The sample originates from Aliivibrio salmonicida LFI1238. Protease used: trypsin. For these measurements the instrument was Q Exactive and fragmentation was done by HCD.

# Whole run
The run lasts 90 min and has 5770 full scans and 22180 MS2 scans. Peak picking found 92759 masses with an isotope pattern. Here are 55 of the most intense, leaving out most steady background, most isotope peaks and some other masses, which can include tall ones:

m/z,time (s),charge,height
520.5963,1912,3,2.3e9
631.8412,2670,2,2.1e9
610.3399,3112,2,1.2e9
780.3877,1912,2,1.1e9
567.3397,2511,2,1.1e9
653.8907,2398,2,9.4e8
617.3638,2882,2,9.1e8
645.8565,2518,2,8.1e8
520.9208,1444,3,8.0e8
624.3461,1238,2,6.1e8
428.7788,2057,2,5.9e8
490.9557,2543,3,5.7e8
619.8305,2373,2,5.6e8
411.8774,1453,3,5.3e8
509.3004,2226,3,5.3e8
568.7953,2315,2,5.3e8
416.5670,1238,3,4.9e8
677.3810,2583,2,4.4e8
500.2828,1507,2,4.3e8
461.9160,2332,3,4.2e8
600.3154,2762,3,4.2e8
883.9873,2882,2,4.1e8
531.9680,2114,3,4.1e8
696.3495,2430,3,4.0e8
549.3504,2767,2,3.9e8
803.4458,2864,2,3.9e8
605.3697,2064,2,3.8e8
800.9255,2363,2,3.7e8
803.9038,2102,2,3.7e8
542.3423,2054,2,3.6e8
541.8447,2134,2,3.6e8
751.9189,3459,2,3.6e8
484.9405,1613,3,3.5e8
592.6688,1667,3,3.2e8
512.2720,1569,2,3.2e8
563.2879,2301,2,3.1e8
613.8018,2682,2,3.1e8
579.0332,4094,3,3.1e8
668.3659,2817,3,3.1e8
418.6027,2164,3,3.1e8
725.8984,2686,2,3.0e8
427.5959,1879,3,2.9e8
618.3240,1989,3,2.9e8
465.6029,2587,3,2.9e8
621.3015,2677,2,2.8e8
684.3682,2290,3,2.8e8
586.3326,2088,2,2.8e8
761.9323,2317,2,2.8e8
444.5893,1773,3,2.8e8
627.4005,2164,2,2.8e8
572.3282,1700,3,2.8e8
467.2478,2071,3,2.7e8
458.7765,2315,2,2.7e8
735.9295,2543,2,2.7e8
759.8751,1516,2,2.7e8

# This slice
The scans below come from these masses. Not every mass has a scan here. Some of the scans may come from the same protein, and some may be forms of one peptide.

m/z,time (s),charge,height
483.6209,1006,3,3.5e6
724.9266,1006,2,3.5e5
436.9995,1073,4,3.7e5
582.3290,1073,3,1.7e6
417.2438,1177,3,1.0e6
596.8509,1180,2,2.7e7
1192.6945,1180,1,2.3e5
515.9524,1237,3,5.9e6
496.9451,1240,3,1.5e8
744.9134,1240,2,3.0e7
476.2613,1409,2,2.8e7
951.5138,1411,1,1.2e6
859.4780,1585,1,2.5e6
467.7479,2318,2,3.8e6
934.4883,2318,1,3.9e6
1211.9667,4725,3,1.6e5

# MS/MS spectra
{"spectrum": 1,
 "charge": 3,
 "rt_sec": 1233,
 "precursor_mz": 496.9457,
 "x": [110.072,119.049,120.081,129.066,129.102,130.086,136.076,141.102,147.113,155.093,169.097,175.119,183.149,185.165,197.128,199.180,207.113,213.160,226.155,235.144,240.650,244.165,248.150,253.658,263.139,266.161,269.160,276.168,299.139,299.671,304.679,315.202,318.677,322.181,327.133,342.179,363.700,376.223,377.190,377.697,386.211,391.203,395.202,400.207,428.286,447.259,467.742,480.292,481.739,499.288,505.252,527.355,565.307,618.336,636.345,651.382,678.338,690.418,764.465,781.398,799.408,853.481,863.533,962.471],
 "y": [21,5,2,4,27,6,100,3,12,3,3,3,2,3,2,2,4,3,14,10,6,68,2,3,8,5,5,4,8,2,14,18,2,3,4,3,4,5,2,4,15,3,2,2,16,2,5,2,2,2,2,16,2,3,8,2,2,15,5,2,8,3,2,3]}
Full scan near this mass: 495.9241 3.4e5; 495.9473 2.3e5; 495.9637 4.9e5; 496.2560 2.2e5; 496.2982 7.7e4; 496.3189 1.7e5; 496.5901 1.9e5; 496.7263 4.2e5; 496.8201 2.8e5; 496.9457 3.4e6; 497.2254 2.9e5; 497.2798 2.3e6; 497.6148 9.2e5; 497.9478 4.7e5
Annotated peaks: 136.076 (immonium Y) | 244.165 (y2) | 129.102 (y1-H2O) | 110.072 (immonium H) | 315.202 (y3) | 527.355 (y5) | 428.286 (y4) | 690.418 (y6) | 226.155 (y2-H2O) | 147.113 (y1) | 235.144 (internal YV-CO) | 799.408 (b7) | 263.139 (internal YV) | 636.345 (b6) | 299.139 (internal YY-CO) | 130.086 (y1-NH3) | 266.161 (b2) | 376.223 (internal YVL) | 327.133 (internal YY) | 129.066 (internal GA) | 213.160 (internal VL) | 185.165 (internal VL-CO) | 391.203 (b7-H2O^2) | 853.481 (y7) | 962.471 (b8) | 618.336 (b6-H2O) | 141.102 (internal AP-CO) | 169.097 (internal AP) | 395.202 (b3) | 248.150 (b2-H2O) | 377.190 (b3-H2O) | 481.739 (b8^2) | 781.398 (b7-H2O) | 400.207 (b7^2) | 318.677 (b6^2) | 447.259 (internal YVLA) | 565.307 (b5)
Sequence: HKEIGAYYVLAPK (99%)
Protein: Phosphotransferase enzyme II, A component (VSAL_II0825, B6ES93)

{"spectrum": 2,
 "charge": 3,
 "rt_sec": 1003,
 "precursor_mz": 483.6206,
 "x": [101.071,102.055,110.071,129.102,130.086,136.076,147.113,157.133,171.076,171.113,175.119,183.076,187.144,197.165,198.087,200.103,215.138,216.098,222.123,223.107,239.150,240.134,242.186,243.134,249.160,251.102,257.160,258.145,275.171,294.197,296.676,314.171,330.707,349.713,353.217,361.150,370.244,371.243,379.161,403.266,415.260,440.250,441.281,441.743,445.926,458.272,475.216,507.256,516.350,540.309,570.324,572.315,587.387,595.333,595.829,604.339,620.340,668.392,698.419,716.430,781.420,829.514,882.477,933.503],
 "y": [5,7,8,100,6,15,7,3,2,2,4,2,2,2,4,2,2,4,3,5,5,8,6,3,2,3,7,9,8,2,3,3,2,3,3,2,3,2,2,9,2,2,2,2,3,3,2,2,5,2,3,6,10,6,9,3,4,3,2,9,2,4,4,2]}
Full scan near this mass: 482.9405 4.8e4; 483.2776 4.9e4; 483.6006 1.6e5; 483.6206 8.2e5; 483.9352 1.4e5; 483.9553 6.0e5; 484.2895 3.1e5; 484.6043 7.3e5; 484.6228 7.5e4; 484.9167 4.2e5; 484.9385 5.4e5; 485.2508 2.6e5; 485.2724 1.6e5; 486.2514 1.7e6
Annotated peaks: 129.102 (y1-H2O) | 136.076 (immonium Y) | 587.387 (y5) | 403.266 (y3) | 716.430 (y6) | 595.829 (y10-NH3^2) | 258.145 (y2-NH3) | 275.171 (y2) | 257.160 (y2-H2O) | 102.055 (immonium E) | 147.113 (y1) | 242.186 (b2) | 130.086 (y1-NH3) | 595.333 (y10-H2O^2) | 516.350 (y4) | 101.071 (immonium Q) | 620.340 (b5) | 829.514 (y7) | 445.926 (y11^3) | 314.171 (internal LEA) | 604.339 (y10^2) | 370.244 (b3) | 349.713 (y6-H2O^2) | 353.217 (b3-NH3) | 698.419 (y6-H2O) | 294.197 (y5^2) | 440.250 (b4-NH3) | 379.161 (internal QSY) | 933.503 (b8) | 441.281 (internal AIKQ) | 415.260 (y7^2) | 361.150 (internal QSY-H2O) | 540.309 (y9^2) | 507.256 (internal KQSY)
Sequence: IKQSYLEAIKQK (99%)
Protein: Phosphotransferase enzyme II, A component (VSAL_II0825, B6ES93)

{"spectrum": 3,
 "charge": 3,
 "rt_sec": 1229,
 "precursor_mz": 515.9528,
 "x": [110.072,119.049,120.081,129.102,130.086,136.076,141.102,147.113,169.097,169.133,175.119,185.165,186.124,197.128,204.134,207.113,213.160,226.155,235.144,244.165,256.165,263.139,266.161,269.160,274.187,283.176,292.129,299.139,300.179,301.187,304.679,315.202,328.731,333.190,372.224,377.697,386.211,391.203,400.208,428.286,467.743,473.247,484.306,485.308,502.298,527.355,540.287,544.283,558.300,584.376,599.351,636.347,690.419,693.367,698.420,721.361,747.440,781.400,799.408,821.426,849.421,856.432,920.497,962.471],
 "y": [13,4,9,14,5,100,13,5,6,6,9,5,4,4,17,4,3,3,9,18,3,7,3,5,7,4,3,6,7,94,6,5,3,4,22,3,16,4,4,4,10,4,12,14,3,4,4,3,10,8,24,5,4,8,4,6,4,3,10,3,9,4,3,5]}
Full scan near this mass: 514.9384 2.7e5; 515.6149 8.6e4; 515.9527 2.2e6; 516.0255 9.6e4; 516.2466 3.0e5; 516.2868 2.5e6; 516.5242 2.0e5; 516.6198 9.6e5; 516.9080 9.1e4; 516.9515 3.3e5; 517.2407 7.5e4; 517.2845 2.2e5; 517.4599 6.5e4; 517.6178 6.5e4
Annotated peaks: none made
Sequence: unidentified

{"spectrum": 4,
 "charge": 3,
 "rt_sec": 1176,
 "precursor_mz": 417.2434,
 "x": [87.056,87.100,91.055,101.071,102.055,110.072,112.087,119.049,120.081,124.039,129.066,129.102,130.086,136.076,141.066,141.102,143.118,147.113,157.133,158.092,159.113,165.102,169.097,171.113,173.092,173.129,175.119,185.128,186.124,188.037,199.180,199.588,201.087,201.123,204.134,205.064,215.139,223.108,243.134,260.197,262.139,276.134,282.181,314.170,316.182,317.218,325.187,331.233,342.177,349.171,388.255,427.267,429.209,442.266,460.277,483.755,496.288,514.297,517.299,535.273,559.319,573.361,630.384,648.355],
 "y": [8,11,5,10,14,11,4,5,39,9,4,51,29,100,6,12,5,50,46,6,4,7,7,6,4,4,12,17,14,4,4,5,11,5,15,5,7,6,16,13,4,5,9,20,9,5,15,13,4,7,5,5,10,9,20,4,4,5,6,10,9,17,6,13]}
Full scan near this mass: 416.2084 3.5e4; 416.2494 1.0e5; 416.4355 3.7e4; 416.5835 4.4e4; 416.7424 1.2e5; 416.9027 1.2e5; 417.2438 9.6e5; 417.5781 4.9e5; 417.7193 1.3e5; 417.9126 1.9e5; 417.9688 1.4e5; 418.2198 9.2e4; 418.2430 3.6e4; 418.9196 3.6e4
Annotated peaks: 136.076 (immonium Y) | 129.102 (y1-H2O) | 147.113 (y1) | 130.086 (y1-NH3) | 460.277 (y4) | 314.170 (internal LEA) | 573.361 (y5) | 102.055 (immonium E) | 260.197 (y2) | 331.233 (y3) | 141.102 (b2-H2O^2) | 101.071 (immonium Q) | 282.181 (b2-NH3) | 442.266 (y4-H2O) | 171.113 (b1) | 514.297 (b4) | 143.118 (a1) | 427.267 (b3) | 496.288 (b4-H2O)
Sequence: [Carbamidomethyl]-IKQSYLEAIK (80%); else IK[Carbamidomethyl]QSYLEAIK (10%)
Protein: Phosphotransferase enzyme II, A component (VSAL_II0825, B6ES93)

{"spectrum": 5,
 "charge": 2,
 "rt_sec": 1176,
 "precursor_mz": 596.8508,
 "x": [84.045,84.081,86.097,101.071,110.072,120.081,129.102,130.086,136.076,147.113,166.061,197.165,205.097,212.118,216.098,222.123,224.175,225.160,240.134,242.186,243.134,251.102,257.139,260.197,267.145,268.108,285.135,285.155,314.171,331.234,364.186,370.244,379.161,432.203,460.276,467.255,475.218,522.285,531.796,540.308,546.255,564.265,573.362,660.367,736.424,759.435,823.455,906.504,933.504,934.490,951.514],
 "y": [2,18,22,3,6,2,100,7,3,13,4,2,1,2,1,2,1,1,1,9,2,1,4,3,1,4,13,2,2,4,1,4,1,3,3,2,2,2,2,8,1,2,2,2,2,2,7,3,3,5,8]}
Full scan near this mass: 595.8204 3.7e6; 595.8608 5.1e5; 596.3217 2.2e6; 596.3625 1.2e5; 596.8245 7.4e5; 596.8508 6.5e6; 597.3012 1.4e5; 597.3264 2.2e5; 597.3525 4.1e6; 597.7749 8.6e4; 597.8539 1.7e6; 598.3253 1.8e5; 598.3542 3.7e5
Compared with scan 2, the neutral mass is about 256.15 Da lighter. The peaks in common include scan 2's b2, b3, b8 and y1. Moved by the same mass: scan 2's y4 to 260.197 (y2 here), y5 to 331.234 (y3 here), y6 to 460.276 (y4 here), y7 to 573.362 (y5 here).
Annotated peaks: 129.102 (y1-H2O) | 86.097 (immonium L/I) | 84.081 (immonium K-NH3) | 147.113 (y1) | 242.186 (b2) | 951.514 (y8) | 540.308 (y9^2) | 130.086 (y1-NH3) | 823.455 (y7) | 934.490 (y8-NH3) | 370.244 (b3) | 331.234 (y3) | 136.076 (immonium Y) | 260.197 (y2) | 101.071 (immonium Q) | 460.276 (y4) | 933.504 (b8) | 314.171 (internal LEA) | 84.045 (immonium E-H2O) | 531.796 (y9-NH3^2) | 573.362 (y5) | 467.255 (b8^2) | 736.424 (y6) | 225.160 (b2-NH3) | 364.186 (internal SYL) | 379.161 (internal QSY) | 224.175 (b2-H2O)
Sequence: IKQSYLEAIK (99%)
Protein: Phosphotransferase enzyme II, A component (VSAL_II0825, B6ES93)
Probably mixed in: FHFVSQQGIK (2+, m/z 595.82): 285.135 (b2) | 432.203 (b3) | 660.367 (y6) | 759.435 (y7) | 906.504 (y8)

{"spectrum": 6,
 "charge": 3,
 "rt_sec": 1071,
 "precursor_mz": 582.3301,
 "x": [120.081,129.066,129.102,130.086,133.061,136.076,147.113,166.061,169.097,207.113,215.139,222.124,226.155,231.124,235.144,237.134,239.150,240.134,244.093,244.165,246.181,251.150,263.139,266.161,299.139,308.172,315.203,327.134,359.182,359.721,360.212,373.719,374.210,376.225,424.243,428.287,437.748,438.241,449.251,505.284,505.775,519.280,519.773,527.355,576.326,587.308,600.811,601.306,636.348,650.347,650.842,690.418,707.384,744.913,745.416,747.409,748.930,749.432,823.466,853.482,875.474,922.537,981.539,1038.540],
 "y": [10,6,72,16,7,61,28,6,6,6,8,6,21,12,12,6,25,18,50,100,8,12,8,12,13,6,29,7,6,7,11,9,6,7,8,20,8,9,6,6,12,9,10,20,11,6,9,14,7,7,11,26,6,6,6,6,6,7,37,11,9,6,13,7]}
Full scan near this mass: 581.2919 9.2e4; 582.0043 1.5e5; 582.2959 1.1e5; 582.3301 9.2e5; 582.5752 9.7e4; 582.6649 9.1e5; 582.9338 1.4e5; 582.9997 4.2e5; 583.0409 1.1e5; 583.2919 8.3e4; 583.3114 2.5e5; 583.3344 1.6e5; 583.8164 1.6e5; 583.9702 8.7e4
Compared with scan 1, the neutral mass is about 256.15 Da heavier. Recurring here: that scan's y1, y2, y3, y4, y5, y6 and y7.
Annotated peaks: 244.165 (y2) | 129.102 (y1-H2O) | 136.076 (immonium Y) | 315.203 (y3) | 147.113 (y1) | 690.418 (y6) | 239.150 (b2-H2O) | 226.155 (y2-H2O) | 527.355 (y5) | 428.287 (y4) | 240.134 (b2-NH3) | 130.086 (y1-NH3) | 601.306 (b10-NH3^2) | 981.539 (y9) | 299.139 (internal YY-CO) | 235.144 (internal YV-CO) | 266.161 (internal KH) | 650.842 (b11-NH3^2) | 853.482 (y7) | 576.326 (p-H2O^3) | 519.773 (b9-NH3^2) | 120.081 (b2-H2O^2) | 438.241 (b8-NH3^2) | 373.719 (b6-H2O^2) | 875.474 (b8-NH3) | 519.280 (b9-H2O^2) | 600.811 (b10-H2O^2) | 263.139 (internal YV) | 437.748 (b8-H2O^2) | 327.134 (internal YY) | 650.347 (b11-H2O^2) | 1038.540 (b9-NH3) | 376.225 (internal YVL) | 707.384 (b12-NH3^2) | 747.409 (b6-NH3) | 374.210 (b6-NH3^2) | 129.066 (internal GA) | 505.284 (b4-NH3) | 745.416 (y13^2 M+1) | 169.097 (internal AP) | 744.913 (y13^2)
Sequence: QKHKEIGAYYVLAPK (99%)
Protein: Phosphotransferase enzyme II, A component (VSAL_II0825, B6ES93)

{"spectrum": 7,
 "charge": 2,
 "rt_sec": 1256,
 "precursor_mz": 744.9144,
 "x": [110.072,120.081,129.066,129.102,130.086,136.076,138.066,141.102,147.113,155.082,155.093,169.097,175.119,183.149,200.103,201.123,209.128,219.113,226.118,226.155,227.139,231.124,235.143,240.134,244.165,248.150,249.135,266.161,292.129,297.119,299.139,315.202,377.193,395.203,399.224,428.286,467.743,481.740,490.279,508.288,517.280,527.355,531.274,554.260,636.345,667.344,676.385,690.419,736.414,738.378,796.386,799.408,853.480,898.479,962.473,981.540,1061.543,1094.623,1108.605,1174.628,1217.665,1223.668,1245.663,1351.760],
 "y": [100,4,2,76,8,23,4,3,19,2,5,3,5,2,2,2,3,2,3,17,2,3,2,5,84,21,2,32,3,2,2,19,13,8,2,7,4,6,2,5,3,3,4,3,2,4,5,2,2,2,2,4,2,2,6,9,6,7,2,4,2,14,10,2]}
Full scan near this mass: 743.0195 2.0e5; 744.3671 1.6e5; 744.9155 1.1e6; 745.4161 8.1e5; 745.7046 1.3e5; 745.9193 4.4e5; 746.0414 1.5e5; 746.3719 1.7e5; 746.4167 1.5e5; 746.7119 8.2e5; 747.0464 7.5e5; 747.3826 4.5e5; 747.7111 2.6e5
Same neutral mass as scan 1, at another charge and at about the same time. Recurring here: scan 1's b8^2, y1, y2, y3, y4, y5, y6 and y7.
Annotated peaks: 110.072 (immonium H) | 244.165 (y2) | 129.102 (y1-H2O) | 266.161 (b2) | 136.076 (immonium Y) | 248.150 (b2-H2O) | 315.202 (y3) | 147.113 (y1) | 226.155 (y2-H2O) | 1223.668 (y11) | 377.193 (b3-H2O) | 1245.663 (b11) | 981.540 (y9) | 130.086 (y1-NH3) | 395.203 (b3) | 428.286 (y4) | 1094.623 (y10) | 1061.543 (b9) | 962.473 (b8) | 481.740 (b8^2) | 508.288 (b4) | 676.385 (y12^2) | 531.274 (b9^2) | 799.408 (b7) | 1174.628 (b10) | 169.097 (internal AP) | 292.129 (internal GAY) | 527.355 (y5) | 141.102 (internal AP-CO) | 1351.760 (y12) | 636.345 (b6) | 690.419 (y6) | 1217.665 (a11) | 490.279 (b4-H2O) | 227.139 (y2-NH3) | 129.066 (internal GA) | 853.480 (y7) | 249.135 (b2-NH3)
Sequence: HKEIGAYYVLAPK (99%)
Protein: Phosphotransferase enzyme II, A component (VSAL_II0825, B6ES93)

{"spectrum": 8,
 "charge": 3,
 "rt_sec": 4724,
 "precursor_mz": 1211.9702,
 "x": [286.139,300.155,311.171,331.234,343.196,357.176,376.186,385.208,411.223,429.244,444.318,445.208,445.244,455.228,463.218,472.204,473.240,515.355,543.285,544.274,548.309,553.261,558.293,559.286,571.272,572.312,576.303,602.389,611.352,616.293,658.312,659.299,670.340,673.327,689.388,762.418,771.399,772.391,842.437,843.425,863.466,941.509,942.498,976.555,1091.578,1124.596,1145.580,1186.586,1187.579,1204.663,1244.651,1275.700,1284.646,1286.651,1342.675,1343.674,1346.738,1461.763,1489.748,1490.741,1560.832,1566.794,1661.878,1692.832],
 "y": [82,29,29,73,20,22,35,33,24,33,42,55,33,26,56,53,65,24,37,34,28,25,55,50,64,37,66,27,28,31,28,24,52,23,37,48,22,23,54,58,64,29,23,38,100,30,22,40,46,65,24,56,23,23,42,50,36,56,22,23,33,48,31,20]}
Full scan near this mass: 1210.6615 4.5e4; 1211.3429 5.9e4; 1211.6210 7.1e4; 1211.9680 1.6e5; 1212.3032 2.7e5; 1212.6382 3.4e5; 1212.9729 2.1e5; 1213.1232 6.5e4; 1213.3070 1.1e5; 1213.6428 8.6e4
Annotated peaks: 1091.578 (y10) | 286.139 (internal DGI) | 331.234 (y3) | 576.303 (b5) | 1204.663 (y11) | 863.466 (y8) | 843.425 (b8-NH3) | 1275.700 (y12) | 463.218 (b4) | 1461.763 (y14) | 445.208 (b4-H2O) | 558.293 (b5-H2O) | 842.437 (b8-H2O) | 762.418 (y7) | 444.318 (y4) | 976.555 (y9) | 689.388 (b6) | 1346.738 (y13) | 376.186 (internal LFD) | 385.208 (internal DGIV) | 1560.832 (y15) | 1661.878 (y16) | 300.155 (internal ALD) | 548.309 (a5) | 602.389 (y6) | 515.355 (y5) | 1244.651 (b12) | 1145.580 (b11) | 357.176 (internal ENL)
Sequence: SLFDLIGNDGIVITSAENLTVDAALDLTC[Carbamidomethyl]SALLAK (99%)
Protein: Phosphotransferase enzyme II, A component (VSAL_II0825, B6ES93)

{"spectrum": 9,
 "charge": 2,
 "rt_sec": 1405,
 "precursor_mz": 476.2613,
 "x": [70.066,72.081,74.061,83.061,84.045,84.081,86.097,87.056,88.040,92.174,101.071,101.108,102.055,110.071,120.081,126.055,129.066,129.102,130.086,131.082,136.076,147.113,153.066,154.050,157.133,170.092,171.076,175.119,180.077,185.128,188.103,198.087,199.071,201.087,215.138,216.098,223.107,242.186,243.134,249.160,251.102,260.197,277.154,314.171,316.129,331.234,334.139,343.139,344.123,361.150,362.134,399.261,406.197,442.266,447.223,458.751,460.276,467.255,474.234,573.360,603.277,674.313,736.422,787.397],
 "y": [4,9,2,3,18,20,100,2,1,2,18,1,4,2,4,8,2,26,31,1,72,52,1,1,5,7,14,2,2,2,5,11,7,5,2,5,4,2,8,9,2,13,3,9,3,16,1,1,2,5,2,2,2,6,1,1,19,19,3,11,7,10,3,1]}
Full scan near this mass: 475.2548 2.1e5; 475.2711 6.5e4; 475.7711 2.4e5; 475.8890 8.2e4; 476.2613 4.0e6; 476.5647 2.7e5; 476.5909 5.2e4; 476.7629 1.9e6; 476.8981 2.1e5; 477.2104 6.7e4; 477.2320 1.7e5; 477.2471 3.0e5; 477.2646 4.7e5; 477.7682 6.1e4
Against scan 5, the neutral mass is about 241.18 Da lighter. Recurring here: that scan's y1, y2, y3, y4, y5 and y6.
Annotated peaks: 86.097 (immonium L/I) | 136.076 (immonium Y) | 147.113 (y1) | 130.086 (y1-NH3) | 129.102 (y1-H2O) | 84.081 (immonium K-NH3) | 467.255 (p-H2O^2) | 460.276 (y4) | 84.045 (immonium E-H2O) | 101.071 (a1) | 331.234 (y3) | 260.197 (y2) | 573.360 (y5) | 198.087 (b2-H2O) | 674.313 (b6-H2O) | 314.171 (internal LEA) | 249.160 (internal YL-CO) | 243.134 (internal LE) | 199.071 (b2-NH3) | 603.277 (b5-H2O) | 442.266 (y4-H2O) | 188.103 (a2) | 201.087 (internal EA) | 216.098 (b2) | 157.133 (internal AI-CO) | 361.150 (b3-H2O) | 102.055 (immonium E) | 223.107 (internal SY-CO) | 736.422 (y6) | 277.154 (internal YL) | 474.234 (b4-H2O) | 362.134 (b3-NH3) | 215.138 (internal LE-CO) | 242.186 (y2-H2O) | 251.102 (internal SY) | 185.128 (internal AI) | 406.197 (internal YLE) | 787.397 (b7-H2O) | 101.108 (immonium K)
Sequence: QSYLEAIK (99%)
Protein: Phosphotransferase enzyme II, A component (VSAL_II0825, B6ES93)

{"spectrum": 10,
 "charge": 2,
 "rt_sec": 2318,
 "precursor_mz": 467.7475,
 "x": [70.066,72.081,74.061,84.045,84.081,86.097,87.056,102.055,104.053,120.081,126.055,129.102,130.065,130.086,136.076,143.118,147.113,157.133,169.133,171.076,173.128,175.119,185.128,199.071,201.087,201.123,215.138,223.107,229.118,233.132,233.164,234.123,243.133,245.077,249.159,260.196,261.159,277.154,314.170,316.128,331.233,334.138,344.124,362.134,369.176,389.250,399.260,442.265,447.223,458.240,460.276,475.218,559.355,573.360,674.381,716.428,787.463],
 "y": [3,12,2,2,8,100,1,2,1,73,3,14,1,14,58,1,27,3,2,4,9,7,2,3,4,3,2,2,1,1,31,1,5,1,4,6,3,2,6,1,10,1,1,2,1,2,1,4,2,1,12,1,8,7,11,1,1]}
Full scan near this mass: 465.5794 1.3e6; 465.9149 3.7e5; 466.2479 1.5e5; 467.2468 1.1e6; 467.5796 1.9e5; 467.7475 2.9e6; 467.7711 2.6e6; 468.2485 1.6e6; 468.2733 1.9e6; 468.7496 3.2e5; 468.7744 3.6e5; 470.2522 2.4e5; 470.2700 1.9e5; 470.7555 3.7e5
Compared with scan 9, the neutral mass is about 17.03 Da lighter. Shared peaks include that scan's y1, y2, y3, y4 and y5. Moved by the same mass: that scan's b2 to 199.071.
Annotated peaks: 86.097 (immonium L/I) | 136.076 (immonium Y) | 147.113 (y1) | 130.086 (y1-NH3) | 129.102 (y1-H2O) | 460.276 (y4) | 331.233 (y3) | 84.081 (immonium K-NH3) | 573.360 (y5) | 260.196 (y2) | 314.170 (internal LEA) | 243.133 (internal LE) | 249.159 (internal YL-CO) | 201.087 (internal EA) | 442.265 (y4-H2O) | 171.076 (a2) | 157.133 (internal AI-CO) | 199.071 (b2) | 215.138 (internal LE-CO) | 84.045 (a1) | 362.134 (b3) | 102.055 (immonium E) | 277.154 (internal YL) | 185.128 (internal AI) | 447.223 (a4) | 334.138 (a3) | 344.124 (b3-H2O) | 475.218 (b4)
Sequence: [Gln->pyro-Glu]-QSYLEAIK (99%)
Protein: Phosphotransferase enzyme II, A component (VSAL_II0825, B6ES93)
Probably mixed in: FLDGLTIR (2+, m/z 467.77): 175.119 (y1) | 261.159 (b2) | 389.250 (y3) | 559.355 (y5) | 674.381 (y6) | 787.463 (y7)

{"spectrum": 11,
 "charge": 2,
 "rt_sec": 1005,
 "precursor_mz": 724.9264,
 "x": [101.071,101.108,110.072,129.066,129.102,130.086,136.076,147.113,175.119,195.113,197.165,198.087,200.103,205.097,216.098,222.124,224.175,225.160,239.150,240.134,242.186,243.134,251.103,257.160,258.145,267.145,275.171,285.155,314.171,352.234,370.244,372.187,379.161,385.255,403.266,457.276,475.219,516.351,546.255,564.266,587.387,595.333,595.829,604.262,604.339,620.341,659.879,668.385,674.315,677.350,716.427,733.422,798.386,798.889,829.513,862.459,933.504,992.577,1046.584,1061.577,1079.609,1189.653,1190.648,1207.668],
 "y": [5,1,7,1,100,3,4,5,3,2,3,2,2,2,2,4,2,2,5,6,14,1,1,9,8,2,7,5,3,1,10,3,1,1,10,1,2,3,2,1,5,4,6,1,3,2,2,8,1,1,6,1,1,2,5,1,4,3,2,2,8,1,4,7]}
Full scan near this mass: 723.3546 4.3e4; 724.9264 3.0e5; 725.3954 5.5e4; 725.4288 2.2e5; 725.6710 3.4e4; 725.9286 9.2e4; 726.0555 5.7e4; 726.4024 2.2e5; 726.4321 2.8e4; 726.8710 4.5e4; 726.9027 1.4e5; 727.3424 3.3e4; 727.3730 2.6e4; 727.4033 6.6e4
Same neutral mass as scan 2, in a different charge state and at about the same time. Recurring here: scan 2's y1, y2, y3, y4, y5, y6, y7 and y10^2.
Annotated peaks: 129.102 (y1-H2O) | 242.186 (b2) | 370.244 (b3) | 403.266 (y3) | 257.160 (y2-H2O) | 1079.609 (y9) | 668.385 (y11^2) | 258.145 (y2-NH3) | 1207.668 (y10) | 275.171 (y2) | 716.427 (y6) | 595.829 (y10-NH3^2) | 147.113 (y1) | 829.513 (y7) | 587.387 (y5) | 101.071 (immonium Q) | 1190.648 (y10-NH3) | 933.504 (b8) | 136.076 (immonium Y) | 595.333 (y10-H2O^2) | 130.086 (y1-NH3) | 992.577 (y8) | 604.339 (y10^2) | 516.351 (y4) | 314.171 (internal LEA) | 224.175 (b2-H2O) | 216.098 (internal QS) | 620.341 (b5) | 1046.584 (b9) | 225.160 (b2-NH3) | 198.087 (internal QS-H2O) | 352.234 (b3-H2O) | 385.255 (y3-H2O) | 243.134 (internal LE) | 379.161 (internal QSY) | 457.276 (b4) | 251.103 (internal SY) | 862.459 (b7) | 733.422 (b6) | 1189.653 (y10-H2O) | 101.108 (immonium K)
Sequence: IKQSYLEAIKQK (99%)
Protein: Phosphotransferase enzyme II, A component (VSAL_II0825, B6ES93)

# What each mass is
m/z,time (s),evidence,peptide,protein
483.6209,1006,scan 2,IKQSYLEAIKQK,"Phosphotransferase enzyme II, A component (B6ES93)"
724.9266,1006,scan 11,IKQSYLEAIKQK,"Phosphotransferase enzyme II, A component (B6ES93)"
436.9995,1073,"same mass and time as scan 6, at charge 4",QKHKEIGAYYVLAPK,"Phosphotransferase enzyme II, A component (B6ES93)"
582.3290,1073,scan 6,QKHKEIGAYYVLAPK,"Phosphotransferase enzyme II, A component (B6ES93)"
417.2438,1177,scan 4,[Carbamidomethyl]-IKQSYLEAIK (site uncertain),"Phosphotransferase enzyme II, A component (B6ES93)"
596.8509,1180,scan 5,IKQSYLEAIK,"Phosphotransferase enzyme II, A component (B6ES93)"
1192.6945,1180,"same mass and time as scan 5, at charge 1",IKQSYLEAIK,"Phosphotransferase enzyme II, A component (B6ES93)"
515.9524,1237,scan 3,unknown,-
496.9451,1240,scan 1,HKEIGAYYVLAPK,"Phosphotransferase enzyme II, A component (B6ES93)"
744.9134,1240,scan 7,HKEIGAYYVLAPK,"Phosphotransferase enzyme II, A component (B6ES93)"
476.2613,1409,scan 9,QSYLEAIK,"Phosphotransferase enzyme II, A component (B6ES93)"
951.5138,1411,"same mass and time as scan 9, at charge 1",QSYLEAIK,"Phosphotransferase enzyme II, A component (B6ES93)"
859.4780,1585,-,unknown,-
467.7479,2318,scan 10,[Gln->pyro-Glu]-QSYLEAIK,"Phosphotransferase enzyme II, A component (B6ES93)"
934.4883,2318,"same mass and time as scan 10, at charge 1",[Gln->pyro-Glu]-QSYLEAIK,"Phosphotransferase enzyme II, A component (B6ES93)"
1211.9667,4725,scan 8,SLFDLIGNDGIVITSAENLTVDAALDLTC[Carbamidomethyl]SALLAK,"Phosphotransferase enzyme II, A component (B6ES93)"

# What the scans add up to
- Scans 1, 2, 4, 5, 6, 7, 8, 9, 10 and 11: 6 peptides of Phosphotransferase enzyme II, A component (VSAL_II0825, B6ES93). These scans cover residues 2-36 and 39-63 of its 149 residues.